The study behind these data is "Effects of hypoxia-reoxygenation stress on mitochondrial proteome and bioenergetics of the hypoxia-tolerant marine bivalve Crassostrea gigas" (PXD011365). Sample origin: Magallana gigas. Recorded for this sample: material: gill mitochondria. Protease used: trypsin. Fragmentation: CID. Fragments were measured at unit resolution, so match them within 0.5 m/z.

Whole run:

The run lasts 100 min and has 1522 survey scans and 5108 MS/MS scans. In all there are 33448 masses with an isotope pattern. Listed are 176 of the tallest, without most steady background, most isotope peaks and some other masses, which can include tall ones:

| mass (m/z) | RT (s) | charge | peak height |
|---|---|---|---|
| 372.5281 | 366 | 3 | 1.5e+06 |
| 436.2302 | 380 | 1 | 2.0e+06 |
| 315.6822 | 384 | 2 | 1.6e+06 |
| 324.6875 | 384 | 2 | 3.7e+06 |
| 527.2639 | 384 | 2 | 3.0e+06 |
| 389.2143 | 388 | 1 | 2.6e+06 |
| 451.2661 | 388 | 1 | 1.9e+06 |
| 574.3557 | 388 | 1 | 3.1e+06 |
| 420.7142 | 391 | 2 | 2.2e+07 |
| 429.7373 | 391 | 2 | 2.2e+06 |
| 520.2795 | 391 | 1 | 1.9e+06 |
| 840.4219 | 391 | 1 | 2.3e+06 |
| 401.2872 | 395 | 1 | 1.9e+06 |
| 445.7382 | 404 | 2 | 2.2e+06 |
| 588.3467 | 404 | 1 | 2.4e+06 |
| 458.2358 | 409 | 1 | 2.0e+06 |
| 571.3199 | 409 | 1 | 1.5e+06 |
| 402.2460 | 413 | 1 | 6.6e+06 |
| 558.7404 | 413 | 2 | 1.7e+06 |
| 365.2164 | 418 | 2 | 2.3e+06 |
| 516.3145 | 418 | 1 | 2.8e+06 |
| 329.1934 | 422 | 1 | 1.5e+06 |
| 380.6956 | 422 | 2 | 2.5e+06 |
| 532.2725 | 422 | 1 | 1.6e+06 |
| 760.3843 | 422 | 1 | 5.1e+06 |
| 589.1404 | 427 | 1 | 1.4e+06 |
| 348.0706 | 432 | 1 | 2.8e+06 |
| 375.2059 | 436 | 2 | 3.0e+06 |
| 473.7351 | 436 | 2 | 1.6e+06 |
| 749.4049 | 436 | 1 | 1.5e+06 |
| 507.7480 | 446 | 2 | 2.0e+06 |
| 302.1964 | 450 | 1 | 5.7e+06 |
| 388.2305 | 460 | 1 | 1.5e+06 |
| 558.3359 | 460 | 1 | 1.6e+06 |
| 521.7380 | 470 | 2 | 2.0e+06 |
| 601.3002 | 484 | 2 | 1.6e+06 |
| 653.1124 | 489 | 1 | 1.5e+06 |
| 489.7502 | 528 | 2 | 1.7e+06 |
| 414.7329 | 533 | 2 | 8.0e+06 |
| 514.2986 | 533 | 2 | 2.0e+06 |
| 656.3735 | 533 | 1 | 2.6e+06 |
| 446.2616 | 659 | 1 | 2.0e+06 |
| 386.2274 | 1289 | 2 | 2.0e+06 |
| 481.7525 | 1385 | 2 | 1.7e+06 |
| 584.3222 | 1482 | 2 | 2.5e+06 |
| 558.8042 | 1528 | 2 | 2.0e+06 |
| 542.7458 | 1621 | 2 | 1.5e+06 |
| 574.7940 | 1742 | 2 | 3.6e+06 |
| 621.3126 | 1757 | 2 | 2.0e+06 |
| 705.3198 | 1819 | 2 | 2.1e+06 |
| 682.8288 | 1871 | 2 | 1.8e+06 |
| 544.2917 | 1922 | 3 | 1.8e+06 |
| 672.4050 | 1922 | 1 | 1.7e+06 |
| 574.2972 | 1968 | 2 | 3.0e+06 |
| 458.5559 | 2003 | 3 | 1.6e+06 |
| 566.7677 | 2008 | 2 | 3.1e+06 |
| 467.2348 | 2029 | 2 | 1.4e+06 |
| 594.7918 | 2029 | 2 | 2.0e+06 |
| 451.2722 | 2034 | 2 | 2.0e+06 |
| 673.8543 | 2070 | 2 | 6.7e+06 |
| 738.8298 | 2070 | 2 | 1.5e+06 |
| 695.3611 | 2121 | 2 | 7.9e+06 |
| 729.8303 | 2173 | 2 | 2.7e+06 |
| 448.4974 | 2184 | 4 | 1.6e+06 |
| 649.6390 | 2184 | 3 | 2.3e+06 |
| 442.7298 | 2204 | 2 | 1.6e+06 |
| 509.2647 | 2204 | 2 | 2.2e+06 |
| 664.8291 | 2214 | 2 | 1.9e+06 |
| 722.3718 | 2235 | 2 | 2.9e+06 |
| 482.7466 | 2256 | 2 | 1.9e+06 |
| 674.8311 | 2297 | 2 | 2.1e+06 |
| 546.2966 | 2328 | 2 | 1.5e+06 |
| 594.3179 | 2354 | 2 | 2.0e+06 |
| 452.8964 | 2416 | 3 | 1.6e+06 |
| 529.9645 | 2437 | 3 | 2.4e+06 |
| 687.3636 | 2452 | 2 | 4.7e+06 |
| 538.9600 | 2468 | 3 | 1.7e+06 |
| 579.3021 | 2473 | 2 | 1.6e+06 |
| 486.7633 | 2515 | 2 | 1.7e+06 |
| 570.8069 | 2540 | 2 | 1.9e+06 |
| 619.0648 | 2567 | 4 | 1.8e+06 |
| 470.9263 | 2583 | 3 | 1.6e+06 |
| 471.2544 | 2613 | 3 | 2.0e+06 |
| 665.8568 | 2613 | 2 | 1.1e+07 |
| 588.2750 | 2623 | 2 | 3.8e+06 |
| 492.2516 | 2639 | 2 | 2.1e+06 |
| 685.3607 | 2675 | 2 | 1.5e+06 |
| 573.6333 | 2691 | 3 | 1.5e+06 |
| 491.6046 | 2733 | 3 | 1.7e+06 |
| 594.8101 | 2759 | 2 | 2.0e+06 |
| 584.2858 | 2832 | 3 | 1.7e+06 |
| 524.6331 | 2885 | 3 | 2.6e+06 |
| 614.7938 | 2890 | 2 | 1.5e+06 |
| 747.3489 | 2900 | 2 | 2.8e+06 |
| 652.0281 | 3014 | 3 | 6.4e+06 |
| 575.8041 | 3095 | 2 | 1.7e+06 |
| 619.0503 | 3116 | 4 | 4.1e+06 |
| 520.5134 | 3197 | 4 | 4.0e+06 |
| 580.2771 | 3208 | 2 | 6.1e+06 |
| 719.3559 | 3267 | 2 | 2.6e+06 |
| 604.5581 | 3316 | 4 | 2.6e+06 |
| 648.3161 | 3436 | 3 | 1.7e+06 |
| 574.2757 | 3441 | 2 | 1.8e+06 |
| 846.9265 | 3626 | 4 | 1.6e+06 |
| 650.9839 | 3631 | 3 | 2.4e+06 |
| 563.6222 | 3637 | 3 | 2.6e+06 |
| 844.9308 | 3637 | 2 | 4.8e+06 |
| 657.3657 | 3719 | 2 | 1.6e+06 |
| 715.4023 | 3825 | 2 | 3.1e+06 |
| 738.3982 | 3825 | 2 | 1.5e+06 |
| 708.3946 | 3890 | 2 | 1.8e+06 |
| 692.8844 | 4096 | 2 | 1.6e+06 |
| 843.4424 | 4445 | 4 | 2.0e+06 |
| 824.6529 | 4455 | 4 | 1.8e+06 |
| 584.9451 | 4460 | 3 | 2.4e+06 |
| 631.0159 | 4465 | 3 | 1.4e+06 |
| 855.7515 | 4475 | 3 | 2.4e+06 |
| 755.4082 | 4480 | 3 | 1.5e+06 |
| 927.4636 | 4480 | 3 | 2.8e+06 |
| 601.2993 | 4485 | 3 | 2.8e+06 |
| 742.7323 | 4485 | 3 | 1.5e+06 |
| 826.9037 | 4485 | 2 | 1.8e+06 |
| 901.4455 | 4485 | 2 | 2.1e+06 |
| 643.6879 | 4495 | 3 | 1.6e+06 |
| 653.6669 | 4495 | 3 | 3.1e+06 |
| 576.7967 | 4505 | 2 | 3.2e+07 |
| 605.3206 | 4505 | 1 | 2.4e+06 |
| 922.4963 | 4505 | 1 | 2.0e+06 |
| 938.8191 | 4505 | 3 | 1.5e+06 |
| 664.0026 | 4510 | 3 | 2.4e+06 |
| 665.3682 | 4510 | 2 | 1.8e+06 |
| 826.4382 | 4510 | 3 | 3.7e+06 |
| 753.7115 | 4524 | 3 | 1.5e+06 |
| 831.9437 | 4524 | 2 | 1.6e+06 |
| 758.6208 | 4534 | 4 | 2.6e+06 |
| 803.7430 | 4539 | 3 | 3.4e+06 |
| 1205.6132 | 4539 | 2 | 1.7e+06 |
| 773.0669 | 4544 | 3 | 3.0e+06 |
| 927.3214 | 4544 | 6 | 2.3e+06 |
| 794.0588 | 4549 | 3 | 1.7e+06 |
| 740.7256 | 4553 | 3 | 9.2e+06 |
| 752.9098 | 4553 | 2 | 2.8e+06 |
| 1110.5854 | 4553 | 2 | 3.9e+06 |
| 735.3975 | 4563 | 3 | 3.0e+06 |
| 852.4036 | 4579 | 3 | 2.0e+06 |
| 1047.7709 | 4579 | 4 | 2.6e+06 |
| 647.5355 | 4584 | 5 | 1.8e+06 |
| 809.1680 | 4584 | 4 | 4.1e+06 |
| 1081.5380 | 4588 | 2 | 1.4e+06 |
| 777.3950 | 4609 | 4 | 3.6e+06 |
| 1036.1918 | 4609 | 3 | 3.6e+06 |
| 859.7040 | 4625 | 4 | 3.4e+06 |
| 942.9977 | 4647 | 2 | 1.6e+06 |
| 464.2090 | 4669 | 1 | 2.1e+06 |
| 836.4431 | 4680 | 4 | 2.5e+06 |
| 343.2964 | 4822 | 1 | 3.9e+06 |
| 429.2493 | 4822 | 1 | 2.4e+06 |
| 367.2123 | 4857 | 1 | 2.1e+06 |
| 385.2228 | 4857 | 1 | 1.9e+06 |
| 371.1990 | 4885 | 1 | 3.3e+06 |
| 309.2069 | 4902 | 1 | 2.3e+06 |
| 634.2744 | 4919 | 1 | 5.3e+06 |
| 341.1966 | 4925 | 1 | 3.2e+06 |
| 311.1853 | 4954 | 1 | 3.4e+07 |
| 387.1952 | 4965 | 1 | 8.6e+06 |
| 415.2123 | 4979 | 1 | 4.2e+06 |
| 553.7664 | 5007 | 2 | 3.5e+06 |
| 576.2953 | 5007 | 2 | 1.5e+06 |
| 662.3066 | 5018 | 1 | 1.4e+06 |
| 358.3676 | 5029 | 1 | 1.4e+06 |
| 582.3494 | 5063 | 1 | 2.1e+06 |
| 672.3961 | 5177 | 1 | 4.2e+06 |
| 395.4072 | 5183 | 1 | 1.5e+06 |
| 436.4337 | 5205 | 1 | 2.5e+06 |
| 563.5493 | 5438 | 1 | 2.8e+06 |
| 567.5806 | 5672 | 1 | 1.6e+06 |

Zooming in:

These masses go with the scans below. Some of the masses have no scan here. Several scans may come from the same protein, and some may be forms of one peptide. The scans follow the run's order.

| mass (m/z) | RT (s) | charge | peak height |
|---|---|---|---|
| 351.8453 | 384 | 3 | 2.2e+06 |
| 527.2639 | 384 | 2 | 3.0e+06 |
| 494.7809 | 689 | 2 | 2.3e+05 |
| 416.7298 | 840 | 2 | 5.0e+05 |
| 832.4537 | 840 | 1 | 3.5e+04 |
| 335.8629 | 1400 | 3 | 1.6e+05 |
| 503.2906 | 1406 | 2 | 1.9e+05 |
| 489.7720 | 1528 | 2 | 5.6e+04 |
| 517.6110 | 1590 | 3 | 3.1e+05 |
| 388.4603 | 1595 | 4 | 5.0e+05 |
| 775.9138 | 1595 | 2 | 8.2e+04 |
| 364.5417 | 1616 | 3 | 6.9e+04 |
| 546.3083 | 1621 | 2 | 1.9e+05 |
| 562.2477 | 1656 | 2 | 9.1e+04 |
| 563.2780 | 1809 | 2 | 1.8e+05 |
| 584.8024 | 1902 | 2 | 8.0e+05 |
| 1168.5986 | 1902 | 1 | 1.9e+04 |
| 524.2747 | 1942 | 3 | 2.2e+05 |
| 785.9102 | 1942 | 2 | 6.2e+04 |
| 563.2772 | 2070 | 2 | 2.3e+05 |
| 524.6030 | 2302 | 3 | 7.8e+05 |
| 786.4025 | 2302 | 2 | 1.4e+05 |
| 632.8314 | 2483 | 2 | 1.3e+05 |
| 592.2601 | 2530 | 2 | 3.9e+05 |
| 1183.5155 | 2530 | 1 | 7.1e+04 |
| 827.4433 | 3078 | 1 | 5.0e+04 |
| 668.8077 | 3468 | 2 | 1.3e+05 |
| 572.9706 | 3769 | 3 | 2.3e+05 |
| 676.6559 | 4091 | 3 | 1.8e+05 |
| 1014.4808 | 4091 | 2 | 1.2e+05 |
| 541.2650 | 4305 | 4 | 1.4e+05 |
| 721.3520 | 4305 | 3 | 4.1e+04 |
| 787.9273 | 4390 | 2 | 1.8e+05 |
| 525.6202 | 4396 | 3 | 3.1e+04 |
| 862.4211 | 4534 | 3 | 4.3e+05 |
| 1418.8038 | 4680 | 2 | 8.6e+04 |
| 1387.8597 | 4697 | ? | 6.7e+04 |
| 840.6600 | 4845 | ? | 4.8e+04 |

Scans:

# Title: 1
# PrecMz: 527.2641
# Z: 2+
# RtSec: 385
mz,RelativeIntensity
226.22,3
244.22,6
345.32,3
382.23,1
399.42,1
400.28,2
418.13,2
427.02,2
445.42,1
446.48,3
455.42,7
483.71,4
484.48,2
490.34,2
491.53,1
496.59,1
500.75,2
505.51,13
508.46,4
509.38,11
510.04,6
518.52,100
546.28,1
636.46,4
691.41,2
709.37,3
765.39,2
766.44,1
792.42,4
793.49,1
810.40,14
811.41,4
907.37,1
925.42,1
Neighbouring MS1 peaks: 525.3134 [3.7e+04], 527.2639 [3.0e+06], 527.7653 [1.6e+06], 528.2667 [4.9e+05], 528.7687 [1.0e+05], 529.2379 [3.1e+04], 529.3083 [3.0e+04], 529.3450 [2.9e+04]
Match: SGGSEKYTPK (very high, 99%)
Peak labels: 226.22 y2-H2O, 244.22 y2, 345.32 y3, 400.28 b5-H2O, 418.13 b5, 455.42 y8++, 483.71 y9++, 490.34 y4-H2O, 508.46 y4, 518.52 p-H2O++, 546.28 b6, 636.46 y5, 691.41 b7-H2O, 709.37 b7, 765.39 y6, 766.44 y6 iso1, 792.42 b8-H2O, 810.40 b8, 811.41 b8 iso1

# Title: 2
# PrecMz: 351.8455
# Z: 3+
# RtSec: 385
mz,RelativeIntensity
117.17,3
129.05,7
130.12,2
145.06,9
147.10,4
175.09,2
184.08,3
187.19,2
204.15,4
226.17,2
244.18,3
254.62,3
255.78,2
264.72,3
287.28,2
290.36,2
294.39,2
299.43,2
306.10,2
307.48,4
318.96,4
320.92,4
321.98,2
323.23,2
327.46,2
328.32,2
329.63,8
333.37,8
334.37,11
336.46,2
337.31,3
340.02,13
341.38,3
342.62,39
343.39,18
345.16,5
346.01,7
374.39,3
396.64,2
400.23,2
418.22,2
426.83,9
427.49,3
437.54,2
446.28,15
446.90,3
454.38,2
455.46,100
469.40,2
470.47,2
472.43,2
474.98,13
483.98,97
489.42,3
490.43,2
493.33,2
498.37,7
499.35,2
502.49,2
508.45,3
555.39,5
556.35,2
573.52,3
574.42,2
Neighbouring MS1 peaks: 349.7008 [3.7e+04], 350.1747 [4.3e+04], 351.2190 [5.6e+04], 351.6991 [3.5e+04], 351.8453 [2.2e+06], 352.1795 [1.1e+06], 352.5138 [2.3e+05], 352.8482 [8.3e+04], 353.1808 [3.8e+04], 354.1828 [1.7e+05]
Same neutral mass as scan 1, at another charge and at about the same time. Shared peaks include that scan's y2, y3, y8++ and y9++.
Match: SGGSEKYTPK (very high, 99%)
Peak labels: 145.06 b2, 147.10 y1, 184.08 b3-H2O, 244.18 y2, 345.16 y3, 426.83 y7++, 455.46 y8++, 474.98 y9-H2O++, 483.98 y9++

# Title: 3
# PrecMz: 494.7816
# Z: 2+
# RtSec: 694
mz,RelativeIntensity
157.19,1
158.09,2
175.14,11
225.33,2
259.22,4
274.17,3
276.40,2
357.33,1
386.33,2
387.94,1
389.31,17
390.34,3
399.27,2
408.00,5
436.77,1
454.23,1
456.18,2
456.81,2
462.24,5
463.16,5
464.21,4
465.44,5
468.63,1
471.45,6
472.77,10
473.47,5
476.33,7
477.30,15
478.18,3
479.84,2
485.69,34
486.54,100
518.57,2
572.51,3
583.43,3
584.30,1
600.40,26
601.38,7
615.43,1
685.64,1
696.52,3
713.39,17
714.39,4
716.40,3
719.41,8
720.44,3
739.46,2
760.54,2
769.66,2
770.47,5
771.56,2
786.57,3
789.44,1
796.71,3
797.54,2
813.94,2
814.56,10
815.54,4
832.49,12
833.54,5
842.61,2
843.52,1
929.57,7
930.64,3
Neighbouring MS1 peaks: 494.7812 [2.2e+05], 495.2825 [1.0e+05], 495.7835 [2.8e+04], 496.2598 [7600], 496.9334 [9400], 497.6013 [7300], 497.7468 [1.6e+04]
Match: RLSNEITR (very high, 99%)
Peak labels: 158.09 y1-NH3, 175.14 y1, 259.22 y2-NH3, 389.31 y3, 390.34 y3 iso1, 471.45 b4, 485.69 p-H2O++, 583.43 b5-NH3, 584.30 b5-NH3 iso1, 600.40 b5, 601.38 b5 iso1, 696.52 b6-NH3, 713.39 b6, 714.39 b6 iso1, 719.41 y6, 720.44 y6 iso1, 786.57 a7, 814.56 b7, 832.49 y7, 833.54 y7 iso1

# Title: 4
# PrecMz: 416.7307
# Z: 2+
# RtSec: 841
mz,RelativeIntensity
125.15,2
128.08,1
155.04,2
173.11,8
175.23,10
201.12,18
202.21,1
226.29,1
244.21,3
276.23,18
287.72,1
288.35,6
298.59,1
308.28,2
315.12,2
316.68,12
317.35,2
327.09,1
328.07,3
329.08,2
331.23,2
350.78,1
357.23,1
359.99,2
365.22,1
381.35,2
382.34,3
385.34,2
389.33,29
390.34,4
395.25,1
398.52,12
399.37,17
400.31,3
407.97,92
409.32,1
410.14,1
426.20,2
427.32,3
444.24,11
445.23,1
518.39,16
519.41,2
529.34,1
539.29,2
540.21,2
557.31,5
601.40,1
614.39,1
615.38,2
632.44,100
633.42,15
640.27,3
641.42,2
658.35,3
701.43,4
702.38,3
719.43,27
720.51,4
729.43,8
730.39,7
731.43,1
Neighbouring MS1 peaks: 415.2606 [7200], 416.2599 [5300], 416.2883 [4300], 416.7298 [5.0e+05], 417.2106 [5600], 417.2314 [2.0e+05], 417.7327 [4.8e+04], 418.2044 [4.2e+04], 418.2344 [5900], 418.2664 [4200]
Against scan 3, the neutral mass is about 156.10 Da lighter. Recurring here: that scan's y1, y3 and y6. Shifted by that mass: that scan's b4 to 315.12 (b3 here), b5 to 444.24 (b4 here), b6 to 557.31 (b5 here), b7 to 658.35 (b6 here).
Match: LSNEITR (very high, 99%)
Peak labels: 173.11 a2, 175.23 y1, 201.12 b2, 276.23 y2, 315.12 b3, 316.68 y5++, 389.33 y3, 390.34 y3 iso1, 407.97 p-H2O++, 427.32 b4-NH3, 444.24 b4, 445.23 b4 iso1, 518.39 y4, 519.41 y4 iso1, 557.31 b5, 615.38 y5-NH3, 632.44 y5, 633.42 y5 iso1, 658.35 b6, 701.43 y6-H2O, 719.43 y6, 720.51 y6 iso1

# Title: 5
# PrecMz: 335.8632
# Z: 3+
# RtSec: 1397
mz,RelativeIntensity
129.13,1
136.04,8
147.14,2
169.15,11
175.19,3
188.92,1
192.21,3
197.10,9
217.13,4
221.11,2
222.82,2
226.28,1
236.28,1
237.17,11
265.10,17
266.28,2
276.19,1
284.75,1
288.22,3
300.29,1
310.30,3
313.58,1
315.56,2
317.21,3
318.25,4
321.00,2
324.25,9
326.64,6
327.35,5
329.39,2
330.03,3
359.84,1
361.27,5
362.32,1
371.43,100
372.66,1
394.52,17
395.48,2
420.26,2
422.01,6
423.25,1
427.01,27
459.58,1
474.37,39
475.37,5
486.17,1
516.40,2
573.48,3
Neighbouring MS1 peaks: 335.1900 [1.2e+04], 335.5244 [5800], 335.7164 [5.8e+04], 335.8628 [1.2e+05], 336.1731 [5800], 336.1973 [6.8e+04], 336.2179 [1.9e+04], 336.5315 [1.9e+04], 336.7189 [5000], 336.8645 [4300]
Match: YTPKEVLR (very high, 99%)
Peak labels: 175.19 y1, 265.10 b2, 288.22 y2, 310.30 b5++, 371.43 y6++, 422.01 y7++, 516.40 y4

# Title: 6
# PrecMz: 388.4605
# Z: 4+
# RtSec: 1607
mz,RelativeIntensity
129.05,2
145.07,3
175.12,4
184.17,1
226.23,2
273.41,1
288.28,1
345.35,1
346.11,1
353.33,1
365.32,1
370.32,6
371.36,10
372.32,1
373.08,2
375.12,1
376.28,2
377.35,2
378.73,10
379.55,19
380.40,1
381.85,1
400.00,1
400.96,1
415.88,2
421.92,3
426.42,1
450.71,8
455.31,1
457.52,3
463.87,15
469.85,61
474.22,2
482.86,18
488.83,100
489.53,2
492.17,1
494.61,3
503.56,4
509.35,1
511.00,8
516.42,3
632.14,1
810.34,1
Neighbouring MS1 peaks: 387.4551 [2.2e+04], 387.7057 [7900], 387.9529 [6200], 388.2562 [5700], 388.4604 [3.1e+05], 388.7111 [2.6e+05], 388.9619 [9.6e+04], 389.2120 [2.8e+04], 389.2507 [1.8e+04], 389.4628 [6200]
Compared with scan 5, this peptide measures about 545.25 Da heavier. Recurring here: scan 5's y1, y4 and y6++.
Match: SGGSEKYTPKEVLR (very high, 99%)
Peak labels: 145.07 b2, 175.12 y1, 370.32 y3-NH3, 371.36 y6++, 378.73 y9+++, 450.71 y11+++, 463.87 y12-H2O+++, 469.85 y12+++, 482.86 y13-H2O+++, 488.83 y13+++, 503.56 y8++, 516.42 y4

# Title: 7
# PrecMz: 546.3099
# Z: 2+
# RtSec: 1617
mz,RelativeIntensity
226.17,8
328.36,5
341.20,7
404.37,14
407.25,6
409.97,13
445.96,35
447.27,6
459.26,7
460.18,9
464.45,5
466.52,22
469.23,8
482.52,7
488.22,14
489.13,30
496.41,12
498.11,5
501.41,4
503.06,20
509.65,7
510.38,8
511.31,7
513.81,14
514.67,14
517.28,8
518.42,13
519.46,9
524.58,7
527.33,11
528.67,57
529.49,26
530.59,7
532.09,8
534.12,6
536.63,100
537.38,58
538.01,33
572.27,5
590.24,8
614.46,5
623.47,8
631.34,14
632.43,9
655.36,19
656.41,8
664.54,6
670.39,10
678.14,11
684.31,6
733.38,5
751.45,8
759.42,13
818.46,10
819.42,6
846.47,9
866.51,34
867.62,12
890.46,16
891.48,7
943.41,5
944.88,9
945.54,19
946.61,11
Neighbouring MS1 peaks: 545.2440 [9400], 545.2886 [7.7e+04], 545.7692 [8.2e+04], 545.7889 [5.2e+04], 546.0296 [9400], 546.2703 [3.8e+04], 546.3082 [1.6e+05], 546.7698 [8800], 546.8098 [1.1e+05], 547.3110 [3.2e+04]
Match: PQDKYTLVK (very high, 99%)
Peak labels: 226.17 b2, 460.18 y4, 469.23 b4, 537.38 p-H2O++, 623.47 y5, 751.45 y6, 846.47 b7, 866.51 y7, 867.62 y7 iso1, 945.54 b8, 946.61 b8 iso1

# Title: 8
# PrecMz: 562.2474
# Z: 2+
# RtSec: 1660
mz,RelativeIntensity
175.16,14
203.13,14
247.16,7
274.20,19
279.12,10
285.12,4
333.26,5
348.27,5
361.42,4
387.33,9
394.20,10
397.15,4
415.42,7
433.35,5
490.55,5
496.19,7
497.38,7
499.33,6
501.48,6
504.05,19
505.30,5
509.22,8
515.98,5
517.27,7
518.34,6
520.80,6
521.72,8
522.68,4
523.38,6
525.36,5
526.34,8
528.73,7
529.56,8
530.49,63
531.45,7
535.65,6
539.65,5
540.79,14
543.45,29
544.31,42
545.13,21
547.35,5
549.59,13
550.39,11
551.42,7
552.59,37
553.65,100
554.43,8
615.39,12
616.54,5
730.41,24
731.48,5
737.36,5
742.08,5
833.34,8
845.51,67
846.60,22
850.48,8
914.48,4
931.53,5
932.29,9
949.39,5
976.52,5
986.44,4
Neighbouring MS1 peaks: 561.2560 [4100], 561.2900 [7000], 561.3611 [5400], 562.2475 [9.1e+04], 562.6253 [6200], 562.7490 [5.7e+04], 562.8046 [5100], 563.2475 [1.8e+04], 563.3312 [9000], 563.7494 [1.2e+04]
Match: M[Oxidation]MDDNNLVR (high, 90%); or MM[Oxidation]DDNNLVR (very low, 10%)
Peak labels, assuming the first: 175.16 y1, 274.20 y2, 279.12 b2, 387.33 y3, 394.20 b3, 501.48 y4, 509.22 b4, 553.65 p-H2O++, 615.39 y5, 616.54 y5 iso1, 730.41 y6, 731.48 y6 iso1, 737.36 b6, 833.34 b7-NH3, 845.51 y7, 846.60 y7 iso1, 850.48 b7, 932.29 b8-NH3, 949.39 b8, 976.52 y8

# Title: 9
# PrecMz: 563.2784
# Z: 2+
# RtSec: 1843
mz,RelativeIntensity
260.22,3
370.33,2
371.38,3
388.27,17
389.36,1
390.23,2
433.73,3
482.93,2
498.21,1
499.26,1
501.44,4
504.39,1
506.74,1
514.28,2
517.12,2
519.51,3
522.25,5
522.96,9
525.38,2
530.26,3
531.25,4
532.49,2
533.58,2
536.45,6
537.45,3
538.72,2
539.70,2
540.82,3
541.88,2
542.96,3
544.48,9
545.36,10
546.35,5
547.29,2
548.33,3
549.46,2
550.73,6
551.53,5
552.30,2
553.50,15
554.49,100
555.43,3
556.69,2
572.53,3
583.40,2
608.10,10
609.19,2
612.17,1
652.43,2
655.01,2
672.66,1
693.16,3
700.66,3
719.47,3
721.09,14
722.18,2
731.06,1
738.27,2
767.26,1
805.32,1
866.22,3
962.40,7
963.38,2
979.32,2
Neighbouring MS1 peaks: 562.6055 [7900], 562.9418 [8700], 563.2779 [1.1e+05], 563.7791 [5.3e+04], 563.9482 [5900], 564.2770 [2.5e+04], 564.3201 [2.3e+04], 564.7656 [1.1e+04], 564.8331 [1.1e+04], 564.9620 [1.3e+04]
Match: QMM[Oxidation]M[Oxidation]AIQIK (moderate, 65%); or QM[Oxidation]MM[Oxidation]AIQIK (very low, 30%)
Peak labels, assuming the first: 370.33 y3-H2O, 371.38 y3-NH3, 388.27 y3, 389.36 y3 iso1, 390.23 b3-NH3, 501.44 y4, 554.49 p-H2O++, 572.53 y5, 608.10 b5-NH3, 609.19 b5-NH3 iso1, 719.47 y6, 962.40 b8-NH3, 963.38 b8-NH3 iso1

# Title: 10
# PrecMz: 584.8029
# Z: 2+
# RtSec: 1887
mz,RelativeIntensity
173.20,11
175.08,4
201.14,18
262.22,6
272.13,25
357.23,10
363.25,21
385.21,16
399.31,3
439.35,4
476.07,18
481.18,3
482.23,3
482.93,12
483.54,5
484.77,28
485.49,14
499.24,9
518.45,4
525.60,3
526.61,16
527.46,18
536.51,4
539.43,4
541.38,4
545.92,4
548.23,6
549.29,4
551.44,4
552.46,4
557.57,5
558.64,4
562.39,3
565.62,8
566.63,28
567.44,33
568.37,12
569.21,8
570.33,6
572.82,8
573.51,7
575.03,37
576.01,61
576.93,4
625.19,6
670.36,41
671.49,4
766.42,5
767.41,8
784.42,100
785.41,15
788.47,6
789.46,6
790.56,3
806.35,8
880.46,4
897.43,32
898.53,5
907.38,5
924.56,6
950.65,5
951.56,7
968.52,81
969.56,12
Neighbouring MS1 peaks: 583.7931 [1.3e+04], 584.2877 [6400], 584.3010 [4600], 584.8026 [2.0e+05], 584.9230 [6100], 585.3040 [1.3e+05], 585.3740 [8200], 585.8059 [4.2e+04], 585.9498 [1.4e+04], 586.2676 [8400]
Match: SIAINSGYTSR (very high, 99%)
Peak labels: 173.20 a2, 175.08 y1, 201.14 b2, 262.22 y2, 272.13 b3, 357.23 a4, 363.25 y3, 385.21 b4, 482.23 b5-NH3, 484.77 y9++, 499.24 b5, 541.38 y10++, 576.01 p-H2O++, 670.36 y6, 671.49 y6 iso1, 766.42 y7-H2O, 767.41 y7-NH3, 784.42 y7, 785.41 y7 iso1, 788.47 b8-H2O, 789.46 b8-NH3, 790.56 b8-NH3 iso1, 806.35 b8, 880.46 y8-NH3, 897.43 y8, 898.53 y8 iso1, 907.38 b9, 951.56 y9-NH3, 968.52 y9, 969.56 y9 iso1

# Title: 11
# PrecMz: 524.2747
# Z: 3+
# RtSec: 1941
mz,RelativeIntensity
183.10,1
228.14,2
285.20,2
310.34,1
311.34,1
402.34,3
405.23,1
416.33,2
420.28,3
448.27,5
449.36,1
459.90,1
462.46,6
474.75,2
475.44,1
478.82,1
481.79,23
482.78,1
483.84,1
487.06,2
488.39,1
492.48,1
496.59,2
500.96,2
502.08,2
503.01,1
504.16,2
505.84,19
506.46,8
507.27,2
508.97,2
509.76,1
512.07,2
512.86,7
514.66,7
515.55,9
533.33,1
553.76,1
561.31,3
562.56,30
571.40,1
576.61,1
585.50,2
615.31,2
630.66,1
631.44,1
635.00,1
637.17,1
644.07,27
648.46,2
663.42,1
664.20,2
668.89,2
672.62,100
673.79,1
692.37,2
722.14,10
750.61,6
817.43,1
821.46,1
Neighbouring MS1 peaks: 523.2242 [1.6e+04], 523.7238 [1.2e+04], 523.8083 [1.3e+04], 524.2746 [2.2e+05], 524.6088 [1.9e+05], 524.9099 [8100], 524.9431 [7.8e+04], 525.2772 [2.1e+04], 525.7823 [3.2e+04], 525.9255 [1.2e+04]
Match: AGVGYLSNGHNVVQR (very high, 99%)
Peak labels: 228.14 b3, 402.34 y3, 420.28 a5, 448.27 b5, 449.36 b5 iso1, 462.46 y8++, 481.79 y13+++, 505.84 y9++, 561.31 b6, 562.56 y10++, 644.07 y11++, 672.62 y12++, 722.14 y13++, 750.61 y14++

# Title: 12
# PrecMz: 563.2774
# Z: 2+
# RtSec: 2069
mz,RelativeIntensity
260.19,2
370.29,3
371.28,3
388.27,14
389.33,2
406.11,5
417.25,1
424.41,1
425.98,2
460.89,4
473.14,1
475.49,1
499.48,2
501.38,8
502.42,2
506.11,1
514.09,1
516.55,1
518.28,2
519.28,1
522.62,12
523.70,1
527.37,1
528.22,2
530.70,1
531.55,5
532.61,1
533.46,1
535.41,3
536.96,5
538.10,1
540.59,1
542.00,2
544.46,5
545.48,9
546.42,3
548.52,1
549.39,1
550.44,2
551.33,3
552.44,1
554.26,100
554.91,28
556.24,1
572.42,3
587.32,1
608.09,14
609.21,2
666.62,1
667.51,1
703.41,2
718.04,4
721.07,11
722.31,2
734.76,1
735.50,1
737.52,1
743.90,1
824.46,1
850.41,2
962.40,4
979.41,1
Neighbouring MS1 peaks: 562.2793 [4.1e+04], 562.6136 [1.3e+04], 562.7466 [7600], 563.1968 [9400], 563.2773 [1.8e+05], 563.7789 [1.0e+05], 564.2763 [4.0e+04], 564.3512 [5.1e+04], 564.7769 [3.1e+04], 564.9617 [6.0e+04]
Match: QM[Oxidation]M[Oxidation]MAIQIK (high, 95%)
Peak labels: 260.19 y2, 370.29 y3-H2O, 388.27 y3, 389.33 y3 iso1, 406.11 b3-NH3, 425.98 y7++, 501.38 y4, 502.42 y4 iso1, 554.26 p-H2O++, 572.42 y5, 608.09 b5-NH3, 609.21 b5-NH3 iso1, 703.41 y6, 850.41 y7, 962.40 b8-NH3

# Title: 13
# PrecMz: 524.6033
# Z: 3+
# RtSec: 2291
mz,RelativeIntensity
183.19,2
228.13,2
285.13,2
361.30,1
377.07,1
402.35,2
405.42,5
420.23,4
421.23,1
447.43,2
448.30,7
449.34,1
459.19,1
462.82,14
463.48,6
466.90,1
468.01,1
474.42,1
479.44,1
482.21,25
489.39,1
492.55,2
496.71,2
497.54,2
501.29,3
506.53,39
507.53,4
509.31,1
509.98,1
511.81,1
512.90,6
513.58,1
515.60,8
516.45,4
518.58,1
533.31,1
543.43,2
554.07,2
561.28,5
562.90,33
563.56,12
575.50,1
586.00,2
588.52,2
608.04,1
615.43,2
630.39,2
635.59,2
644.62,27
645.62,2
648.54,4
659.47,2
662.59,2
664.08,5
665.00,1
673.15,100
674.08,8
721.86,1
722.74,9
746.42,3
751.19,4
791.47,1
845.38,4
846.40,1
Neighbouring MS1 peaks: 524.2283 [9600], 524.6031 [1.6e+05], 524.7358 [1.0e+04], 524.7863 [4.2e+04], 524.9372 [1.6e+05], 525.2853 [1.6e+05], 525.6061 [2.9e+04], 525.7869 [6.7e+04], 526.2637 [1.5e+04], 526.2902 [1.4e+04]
Against scan 11, the neutral mass is about 0.99 Da heavier. Recurring here: scan 11's b3, b5, b6, y8++, y10++ and y13+++.
Match: AGVGYLSN[Deamidated]GHNVVQR (high, 95%)
Peak labels: 228.13 b3, 285.13 b4, 405.42 y7++, 448.30 b5, 449.34 b5 iso1, 462.82 y8++, 482.21 y13+++, 501.29 y4, 506.53 y9++, 561.28 b6, 562.90 y10++, 644.62 y11++, 648.54 b7, 673.15 y12++, 722.74 y13++, 751.19 y14++

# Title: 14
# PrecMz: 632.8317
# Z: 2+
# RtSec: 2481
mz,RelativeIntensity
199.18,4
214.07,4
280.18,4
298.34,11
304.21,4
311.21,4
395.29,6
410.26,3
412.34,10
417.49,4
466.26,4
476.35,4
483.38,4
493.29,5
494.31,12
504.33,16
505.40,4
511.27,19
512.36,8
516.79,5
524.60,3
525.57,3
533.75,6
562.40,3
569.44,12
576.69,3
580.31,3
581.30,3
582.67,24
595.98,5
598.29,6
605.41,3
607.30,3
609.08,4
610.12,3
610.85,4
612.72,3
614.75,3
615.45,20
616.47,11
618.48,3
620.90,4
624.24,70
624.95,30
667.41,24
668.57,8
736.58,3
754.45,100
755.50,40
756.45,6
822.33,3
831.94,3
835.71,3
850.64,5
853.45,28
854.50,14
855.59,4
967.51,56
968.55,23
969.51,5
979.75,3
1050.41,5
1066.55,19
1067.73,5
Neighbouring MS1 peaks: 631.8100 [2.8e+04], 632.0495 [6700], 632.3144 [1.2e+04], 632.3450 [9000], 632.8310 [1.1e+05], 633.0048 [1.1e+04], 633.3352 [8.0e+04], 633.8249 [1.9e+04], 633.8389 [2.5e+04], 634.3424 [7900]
Match: TPVNVSYSLER (very high, 99%)
Peak labels: 199.18 b2, 280.18 b3-H2O, 298.34 b3, 304.21 y2, 395.29 b4-NH3, 412.34 b4, 493.29 b5-H2O, 494.31 b5-NH3, 504.33 y4, 505.40 y4 iso1, 511.27 b5, 512.36 b5 iso1, 580.31 b6-H2O, 582.67 y10++, 598.29 b6, 624.24 p-H2O++, 667.41 y5, 668.57 y5 iso1, 754.45 y6, 755.50 y6 iso1, 853.45 y7, 854.50 y7 iso1, 967.51 y8, 968.55 y8 iso1, 1066.55 y9, 1067.73 y9 iso1

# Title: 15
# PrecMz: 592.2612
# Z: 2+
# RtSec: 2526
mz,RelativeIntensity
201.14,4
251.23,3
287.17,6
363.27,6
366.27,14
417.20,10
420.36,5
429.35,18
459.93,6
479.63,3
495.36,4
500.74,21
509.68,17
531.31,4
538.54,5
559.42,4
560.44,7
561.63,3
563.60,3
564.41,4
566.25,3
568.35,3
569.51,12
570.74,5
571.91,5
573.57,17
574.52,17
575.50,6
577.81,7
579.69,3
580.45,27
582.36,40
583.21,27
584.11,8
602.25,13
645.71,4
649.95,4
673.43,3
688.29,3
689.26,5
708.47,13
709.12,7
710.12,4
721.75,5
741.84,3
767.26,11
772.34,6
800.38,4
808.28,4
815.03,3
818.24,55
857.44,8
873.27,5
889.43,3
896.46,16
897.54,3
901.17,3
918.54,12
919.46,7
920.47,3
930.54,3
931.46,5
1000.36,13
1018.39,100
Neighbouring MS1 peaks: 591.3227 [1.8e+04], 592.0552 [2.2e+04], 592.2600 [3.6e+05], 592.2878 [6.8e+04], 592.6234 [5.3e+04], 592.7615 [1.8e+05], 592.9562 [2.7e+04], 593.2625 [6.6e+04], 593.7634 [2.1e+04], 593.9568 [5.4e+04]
Match: SAEEGGASETVF (very high, 99%)
Peak labels: 366.27 y3, 417.20 b4, 495.36 y4, 531.31 b6, 582.36 y5, 602.25 b7, 689.26 b8, 767.26 y8, 800.38 b9-H2O, 818.24 b9, 896.46 y9, 897.54 y9 iso1, 1000.36 b11-H2O, 1018.39 b11

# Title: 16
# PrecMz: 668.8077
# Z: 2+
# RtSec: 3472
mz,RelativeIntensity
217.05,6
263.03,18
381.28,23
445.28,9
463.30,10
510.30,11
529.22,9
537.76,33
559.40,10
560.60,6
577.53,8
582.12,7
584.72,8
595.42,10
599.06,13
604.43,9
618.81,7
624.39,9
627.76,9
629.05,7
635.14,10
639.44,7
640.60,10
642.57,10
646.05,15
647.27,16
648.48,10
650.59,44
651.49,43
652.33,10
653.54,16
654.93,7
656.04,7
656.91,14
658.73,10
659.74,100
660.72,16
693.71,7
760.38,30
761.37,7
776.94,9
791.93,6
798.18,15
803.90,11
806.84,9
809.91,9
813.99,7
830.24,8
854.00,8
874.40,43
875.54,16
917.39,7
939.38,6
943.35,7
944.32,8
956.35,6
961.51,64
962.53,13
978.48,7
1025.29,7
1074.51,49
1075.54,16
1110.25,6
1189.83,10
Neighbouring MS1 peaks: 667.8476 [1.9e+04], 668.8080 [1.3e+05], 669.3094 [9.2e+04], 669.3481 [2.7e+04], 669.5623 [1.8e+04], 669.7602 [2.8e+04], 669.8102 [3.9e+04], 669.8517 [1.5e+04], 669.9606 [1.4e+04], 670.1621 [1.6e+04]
Match: FDLSNSYESFK (very high, 99%)
Peak labels: 263.03 b2, 381.28 y3, 445.28 b4-H2O, 463.30 b4, 510.30 y4, 537.76 y9++, 595.42 y10++, 647.27 b6-NH3, 659.74 p-H2O++, 760.38 y6, 761.37 y6 iso1, 874.40 y7, 875.54 y7 iso1, 939.38 b8-NH3, 943.35 y8-H2O, 956.35 b8, 961.51 y8, 962.53 y8 iso1, 1074.51 y9, 1075.54 y9 iso1

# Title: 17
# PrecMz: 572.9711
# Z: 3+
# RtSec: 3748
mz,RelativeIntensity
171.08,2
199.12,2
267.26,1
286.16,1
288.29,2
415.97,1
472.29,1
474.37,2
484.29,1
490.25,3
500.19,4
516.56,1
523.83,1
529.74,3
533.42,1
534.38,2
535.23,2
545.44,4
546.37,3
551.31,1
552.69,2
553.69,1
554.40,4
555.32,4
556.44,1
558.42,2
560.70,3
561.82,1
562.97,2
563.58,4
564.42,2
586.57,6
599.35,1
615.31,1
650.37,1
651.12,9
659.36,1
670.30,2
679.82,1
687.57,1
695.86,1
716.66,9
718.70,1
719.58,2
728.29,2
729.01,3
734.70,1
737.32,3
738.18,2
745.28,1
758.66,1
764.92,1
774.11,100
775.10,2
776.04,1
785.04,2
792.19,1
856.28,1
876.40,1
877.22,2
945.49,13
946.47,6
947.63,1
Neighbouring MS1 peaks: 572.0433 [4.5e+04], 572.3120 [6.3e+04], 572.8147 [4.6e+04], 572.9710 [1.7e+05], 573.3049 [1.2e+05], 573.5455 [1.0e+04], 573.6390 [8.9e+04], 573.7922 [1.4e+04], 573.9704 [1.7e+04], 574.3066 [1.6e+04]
Match: AVDMELDATAILGNKR (very high, 99%)
Peak labels: 171.08 b2, 474.37 y4, 529.74 y10++, 586.57 y11++, 651.12 y12++ or b13++, 716.66 y13++, 774.11 y14++

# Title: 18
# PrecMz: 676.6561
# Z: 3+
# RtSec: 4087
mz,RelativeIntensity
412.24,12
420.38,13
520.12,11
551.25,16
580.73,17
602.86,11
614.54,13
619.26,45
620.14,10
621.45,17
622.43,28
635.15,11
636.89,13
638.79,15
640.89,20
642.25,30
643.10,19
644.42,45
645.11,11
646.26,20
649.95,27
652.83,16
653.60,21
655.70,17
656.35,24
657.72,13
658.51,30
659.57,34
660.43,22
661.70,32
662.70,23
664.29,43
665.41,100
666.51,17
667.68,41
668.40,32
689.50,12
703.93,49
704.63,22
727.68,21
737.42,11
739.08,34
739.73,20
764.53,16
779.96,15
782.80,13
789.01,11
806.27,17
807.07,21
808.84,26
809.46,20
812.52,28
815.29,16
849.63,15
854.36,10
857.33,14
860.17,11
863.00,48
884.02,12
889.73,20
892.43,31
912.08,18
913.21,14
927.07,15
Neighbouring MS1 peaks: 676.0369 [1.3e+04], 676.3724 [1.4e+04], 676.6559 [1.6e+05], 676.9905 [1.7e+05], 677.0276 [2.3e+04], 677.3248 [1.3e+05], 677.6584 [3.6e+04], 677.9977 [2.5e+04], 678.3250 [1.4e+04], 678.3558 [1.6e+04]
Match: NLLAYIGPGDNYDAMSSAR (high, 90%)
Peak labels: 412.24 b4, 420.38 y4, 551.25 y5, 622.43 y6, 642.25 y12++, 703.93 b13++, 737.42 y7, 808.84 y15++

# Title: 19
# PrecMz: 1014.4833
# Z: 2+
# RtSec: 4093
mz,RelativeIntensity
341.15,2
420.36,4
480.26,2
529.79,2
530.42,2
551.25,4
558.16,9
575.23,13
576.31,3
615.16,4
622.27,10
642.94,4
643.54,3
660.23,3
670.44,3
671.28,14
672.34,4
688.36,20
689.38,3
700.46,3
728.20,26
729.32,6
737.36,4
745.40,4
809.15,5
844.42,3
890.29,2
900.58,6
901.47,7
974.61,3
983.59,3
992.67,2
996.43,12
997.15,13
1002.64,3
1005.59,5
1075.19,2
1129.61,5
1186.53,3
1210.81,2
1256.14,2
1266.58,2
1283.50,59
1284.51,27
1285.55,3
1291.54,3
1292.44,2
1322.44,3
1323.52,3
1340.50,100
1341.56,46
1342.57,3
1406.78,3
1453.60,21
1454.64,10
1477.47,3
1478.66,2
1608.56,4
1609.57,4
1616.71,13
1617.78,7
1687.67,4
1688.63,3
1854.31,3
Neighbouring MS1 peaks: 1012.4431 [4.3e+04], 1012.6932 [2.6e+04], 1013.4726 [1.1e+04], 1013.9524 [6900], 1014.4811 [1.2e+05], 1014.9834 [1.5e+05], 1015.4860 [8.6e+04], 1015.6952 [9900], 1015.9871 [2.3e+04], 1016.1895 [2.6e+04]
The same neutral mass as scan 18, in a different charge state and at about the same time. Recurring here: that scan's y5, y6 and y7.
Match: NLLAYIGPGDNYDAMSSAR (very high, 99%)
Peak labels: 341.15 b3, 551.25 y5, 558.16 b5-NH3, 575.23 b5, 576.31 b5 iso1, 622.27 y6, 670.44 b6-H2O, 671.28 b6-NH3 or y13++, 688.36 b6, 689.38 b6 iso1, 737.36 y7, 745.40 b7, 844.42 y16++, 996.43 y9-H2O or b10-H2O, 1005.59 p-H2O++, 1186.53 y11, 1266.58 y12-NH3, 1283.50 y12, 1284.51 y12 iso1, 1291.54 b12, 1292.44 b12 iso1, 1322.44 y13-H2O, 1323.52 y13-NH3, 1340.50 y13, 1341.56 y13 iso1, 1406.78 b13, 1453.60 y14, 1454.64 y14 iso1, 1616.71 y15, 1617.78 y15 iso1, 1687.67 y16, 1688.63 y16 iso1

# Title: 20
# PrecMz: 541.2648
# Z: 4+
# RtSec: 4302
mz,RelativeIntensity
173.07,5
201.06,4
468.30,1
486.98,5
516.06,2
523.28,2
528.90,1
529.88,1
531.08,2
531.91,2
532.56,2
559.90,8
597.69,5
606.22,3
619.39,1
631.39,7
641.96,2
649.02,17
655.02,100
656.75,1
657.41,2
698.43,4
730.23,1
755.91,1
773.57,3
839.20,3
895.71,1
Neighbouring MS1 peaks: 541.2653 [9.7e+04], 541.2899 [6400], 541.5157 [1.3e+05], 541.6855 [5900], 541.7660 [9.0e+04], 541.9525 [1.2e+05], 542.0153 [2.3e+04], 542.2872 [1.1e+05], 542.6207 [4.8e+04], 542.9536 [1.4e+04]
Match: SIATLMSDEVFHDVAYHAR (high, 90%)
Peak labels: 173.07 a2, 201.06 b2, 486.98 y12+++, 559.90 y14+++, 649.02 y17-H2O+++ or y17-NH3+++, 655.02 y17+++, 698.43 y6-H2O, 839.20 y14++

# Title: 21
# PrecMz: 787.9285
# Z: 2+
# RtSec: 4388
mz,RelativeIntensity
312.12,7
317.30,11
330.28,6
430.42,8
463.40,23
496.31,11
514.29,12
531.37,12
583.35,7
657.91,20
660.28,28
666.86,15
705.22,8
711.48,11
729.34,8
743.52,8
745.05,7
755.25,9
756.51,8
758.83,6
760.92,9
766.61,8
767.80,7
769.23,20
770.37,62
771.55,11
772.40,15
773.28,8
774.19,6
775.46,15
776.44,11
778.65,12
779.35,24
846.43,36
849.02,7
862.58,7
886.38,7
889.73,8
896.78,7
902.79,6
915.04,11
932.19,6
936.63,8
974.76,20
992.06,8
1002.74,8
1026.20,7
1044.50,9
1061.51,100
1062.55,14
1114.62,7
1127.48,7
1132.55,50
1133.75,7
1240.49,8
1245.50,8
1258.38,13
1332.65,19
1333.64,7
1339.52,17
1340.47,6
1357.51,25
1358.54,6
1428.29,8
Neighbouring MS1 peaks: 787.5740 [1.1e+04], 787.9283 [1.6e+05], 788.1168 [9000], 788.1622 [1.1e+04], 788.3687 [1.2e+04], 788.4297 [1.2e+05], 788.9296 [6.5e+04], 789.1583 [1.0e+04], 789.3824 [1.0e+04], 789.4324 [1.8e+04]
Match: LESLASQWETLVAK (very high, 99%)
Peak labels: 312.12 b3-H2O, 317.30 y3, 330.28 b3, 430.42 y4, 496.31 b5-H2O, 514.29 b5, 531.37 y5, 583.35 b6-H2O, 657.91 y12-H2O++, 660.28 y6, 666.86 y12++, 729.34 b7, 778.65 p-H2O++, 846.43 y7, 1044.50 b9, 1061.51 y9, 1062.55 y9 iso1, 1114.62 y10-H2O, 1127.48 b10-H2O, 1132.55 y10, 1240.49 b11-H2O, 1245.50 y11, 1258.38 b11, 1332.65 y12, 1333.64 y12 iso1, 1339.52 b12-H2O, 1340.47 b12-H2O iso1, 1357.51 b12, 1358.54 b12 iso1

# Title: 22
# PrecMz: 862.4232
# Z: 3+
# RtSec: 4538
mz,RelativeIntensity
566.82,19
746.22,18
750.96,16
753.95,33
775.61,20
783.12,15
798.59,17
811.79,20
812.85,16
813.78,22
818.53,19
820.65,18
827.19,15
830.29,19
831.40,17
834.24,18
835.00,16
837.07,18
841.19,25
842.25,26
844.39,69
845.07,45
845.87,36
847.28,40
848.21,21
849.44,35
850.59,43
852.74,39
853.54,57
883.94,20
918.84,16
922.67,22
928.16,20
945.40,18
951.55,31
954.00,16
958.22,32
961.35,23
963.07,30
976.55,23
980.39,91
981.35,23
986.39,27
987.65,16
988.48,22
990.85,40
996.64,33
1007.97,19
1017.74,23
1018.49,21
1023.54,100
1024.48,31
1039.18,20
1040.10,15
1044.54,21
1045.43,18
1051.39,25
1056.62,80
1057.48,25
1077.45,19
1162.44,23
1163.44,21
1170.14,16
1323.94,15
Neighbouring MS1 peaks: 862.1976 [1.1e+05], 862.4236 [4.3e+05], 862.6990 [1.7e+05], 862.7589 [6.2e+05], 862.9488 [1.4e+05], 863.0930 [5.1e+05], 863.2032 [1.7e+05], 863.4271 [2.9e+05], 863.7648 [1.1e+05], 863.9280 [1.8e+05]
Match: no peptide assigned

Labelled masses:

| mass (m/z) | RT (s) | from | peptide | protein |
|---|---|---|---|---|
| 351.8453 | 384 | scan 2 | SGGSEKYTPK | Sushi, von Willebrand factor type A, EGF and pentraxin domain-containing protein 1 (A0A8W8JQB4) |
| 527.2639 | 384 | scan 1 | SGGSEKYTPK | Sushi, von Willebrand factor type A, EGF and pentraxin domain-containing protein 1 (A0A8W8JQB4) |
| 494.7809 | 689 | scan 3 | RLSNEITR | Sushi, von Willebrand factor type A, EGF and pentraxin domain-containing protein 1 (A0A8W8JQB4) |
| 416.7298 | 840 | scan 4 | LSNEITR | Sushi, von Willebrand factor type A, EGF and pentraxin domain-containing protein 1 (A0A8W8JQB4) |
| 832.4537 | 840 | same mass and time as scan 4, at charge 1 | LSNEITR | Sushi, von Willebrand factor type A, EGF and pentraxin domain-containing protein 1 (A0A8W8JQB4) |
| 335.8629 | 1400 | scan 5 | YTPKEVLR | Sushi, von Willebrand factor type A, EGF and pentraxin domain-containing protein 1 (A0A8W8JQB4) |
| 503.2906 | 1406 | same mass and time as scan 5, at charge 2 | YTPKEVLR | Sushi, von Willebrand factor type A, EGF and pentraxin domain-containing protein 1 (A0A8W8JQB4) |
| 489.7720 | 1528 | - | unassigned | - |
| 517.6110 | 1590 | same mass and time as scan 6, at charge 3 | SGGSEKYTPKEVLR | Sushi, von Willebrand factor type A, EGF and pentraxin domain-containing protein 1 (A0A8W8JQB4) |
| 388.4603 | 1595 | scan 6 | SGGSEKYTPKEVLR | Sushi, von Willebrand factor type A, EGF and pentraxin domain-containing protein 1 (A0A8W8JQB4) |
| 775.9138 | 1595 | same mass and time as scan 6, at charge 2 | SGGSEKYTPKEVLR | Sushi, von Willebrand factor type A, EGF and pentraxin domain-containing protein 1 (A0A8W8JQB4) |
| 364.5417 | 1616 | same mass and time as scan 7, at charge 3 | PQDKYTLVK | Calcium-transporting ATPase (A0A8W8LZZ6) |
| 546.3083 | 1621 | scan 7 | PQDKYTLVK | Calcium-transporting ATPase (A0A8W8LZZ6) |
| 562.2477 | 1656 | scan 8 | M[Oxidation]MDDNNLVR (site uncertain) | Calcium-transporting ATPase (A0A8W8LZZ6) |
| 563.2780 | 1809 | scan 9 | QMM[Oxidation]M[Oxidation]AIQIK (site uncertain) | Sushi, von Willebrand factor type A, EGF and pentraxin domain-containing protein 1 (A0A8W8JQB4) |
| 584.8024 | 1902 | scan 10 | SIAINSGYTSR | Calcium-transporting ATPase (A0A8W8LZZ6) |
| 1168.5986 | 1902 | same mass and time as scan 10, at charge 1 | SIAINSGYTSR | Calcium-transporting ATPase (A0A8W8LZZ6) |
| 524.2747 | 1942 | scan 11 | AGVGYLSNGHNVVQR | NADH:ubiquinone reductase (H(+)-translocating) (Q9T7K4) |
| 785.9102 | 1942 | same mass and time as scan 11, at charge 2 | AGVGYLSNGHNVVQR | NADH:ubiquinone reductase (H(+)-translocating) (Q9T7K4) |
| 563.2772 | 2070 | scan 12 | QM[Oxidation]M[Oxidation]MAIQIK | Sushi, von Willebrand factor type A, EGF and pentraxin domain-containing protein 1 (A0A8W8JQB4) |
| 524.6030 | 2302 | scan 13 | AGVGYLSN[Deamidated]GHNVVQR | NADH:ubiquinone reductase (H(+)-translocating) (Q9T7K4) |
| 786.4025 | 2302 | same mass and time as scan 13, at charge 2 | AGVGYLSN[Deamidated]GHNVVQR | NADH:ubiquinone reductase (H(+)-translocating) (Q9T7K4) |
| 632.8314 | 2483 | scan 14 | TPVNVSYSLER | Uncharacterized protein (K1Q9W9) |
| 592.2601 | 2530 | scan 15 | SAEEGGASETVF | Calcium-transporting ATPase (A0A8W8LZZ6) |
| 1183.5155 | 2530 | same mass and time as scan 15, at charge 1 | SAEEGGASETVF | Calcium-transporting ATPase (A0A8W8LZZ6) |
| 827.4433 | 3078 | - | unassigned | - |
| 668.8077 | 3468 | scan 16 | FDLSNSYESFK | NADH:ubiquinone reductase (H(+)-translocating) (Q9T7K4) |
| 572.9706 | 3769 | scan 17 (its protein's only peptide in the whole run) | AVDMELDATAILGNKR | Peroxiredoxin-5 (K1R7F8) (rests on one peptide) |
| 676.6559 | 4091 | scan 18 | NLLAYIGPGDNYDAMSSAR | Metabotropic glutamate receptor 2 (K1QQK5) |
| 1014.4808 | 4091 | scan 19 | NLLAYIGPGDNYDAMSSAR | Metabotropic glutamate receptor 2 (K1QQK5) |
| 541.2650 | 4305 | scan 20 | SIATLMSDEVFHDVAYHAR | Anion exchange protein (A0A8W8KXZ1) |
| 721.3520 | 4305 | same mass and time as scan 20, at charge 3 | SIATLMSDEVFHDVAYHAR | Anion exchange protein (A0A8W8KXZ1) |
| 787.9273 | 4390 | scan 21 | LESLASQWETLVAK | Spectrin alpha chain (K1R401) |
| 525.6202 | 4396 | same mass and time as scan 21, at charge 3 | LESLASQWETLVAK | Spectrin alpha chain (K1R401) |
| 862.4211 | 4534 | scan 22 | unassigned | - |
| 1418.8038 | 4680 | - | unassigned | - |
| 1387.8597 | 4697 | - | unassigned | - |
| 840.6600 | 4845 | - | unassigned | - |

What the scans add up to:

- Scans 1, 2, 3, 4, 5, 6, 9 and 12: 6 peptides of Sushi, von Willebrand factor type A, EGF and pentraxin domain-containing protein 1 (A0A8W8JQB4, Magallana gigas). These scans cover residues 2707-2723 and 2725-2738 of its 3097 residues.
- Scans 7, 8, 10 and 15: 4 peptides of Calcium-transporting ATPase (A0A8W8LZZ6, Magallana gigas). These scans cover residues 465-473, 532-542, 795-803 and 1187-1198 of its 1198 residues.
- Scans 11, 13 and 16: 2 peptides of NADH:ubiquinone reductase (H(+)-translocating) (Q9T7K4, Magallana gigas). These scans cover residues 406-416 and 531-545 of its 565 residues.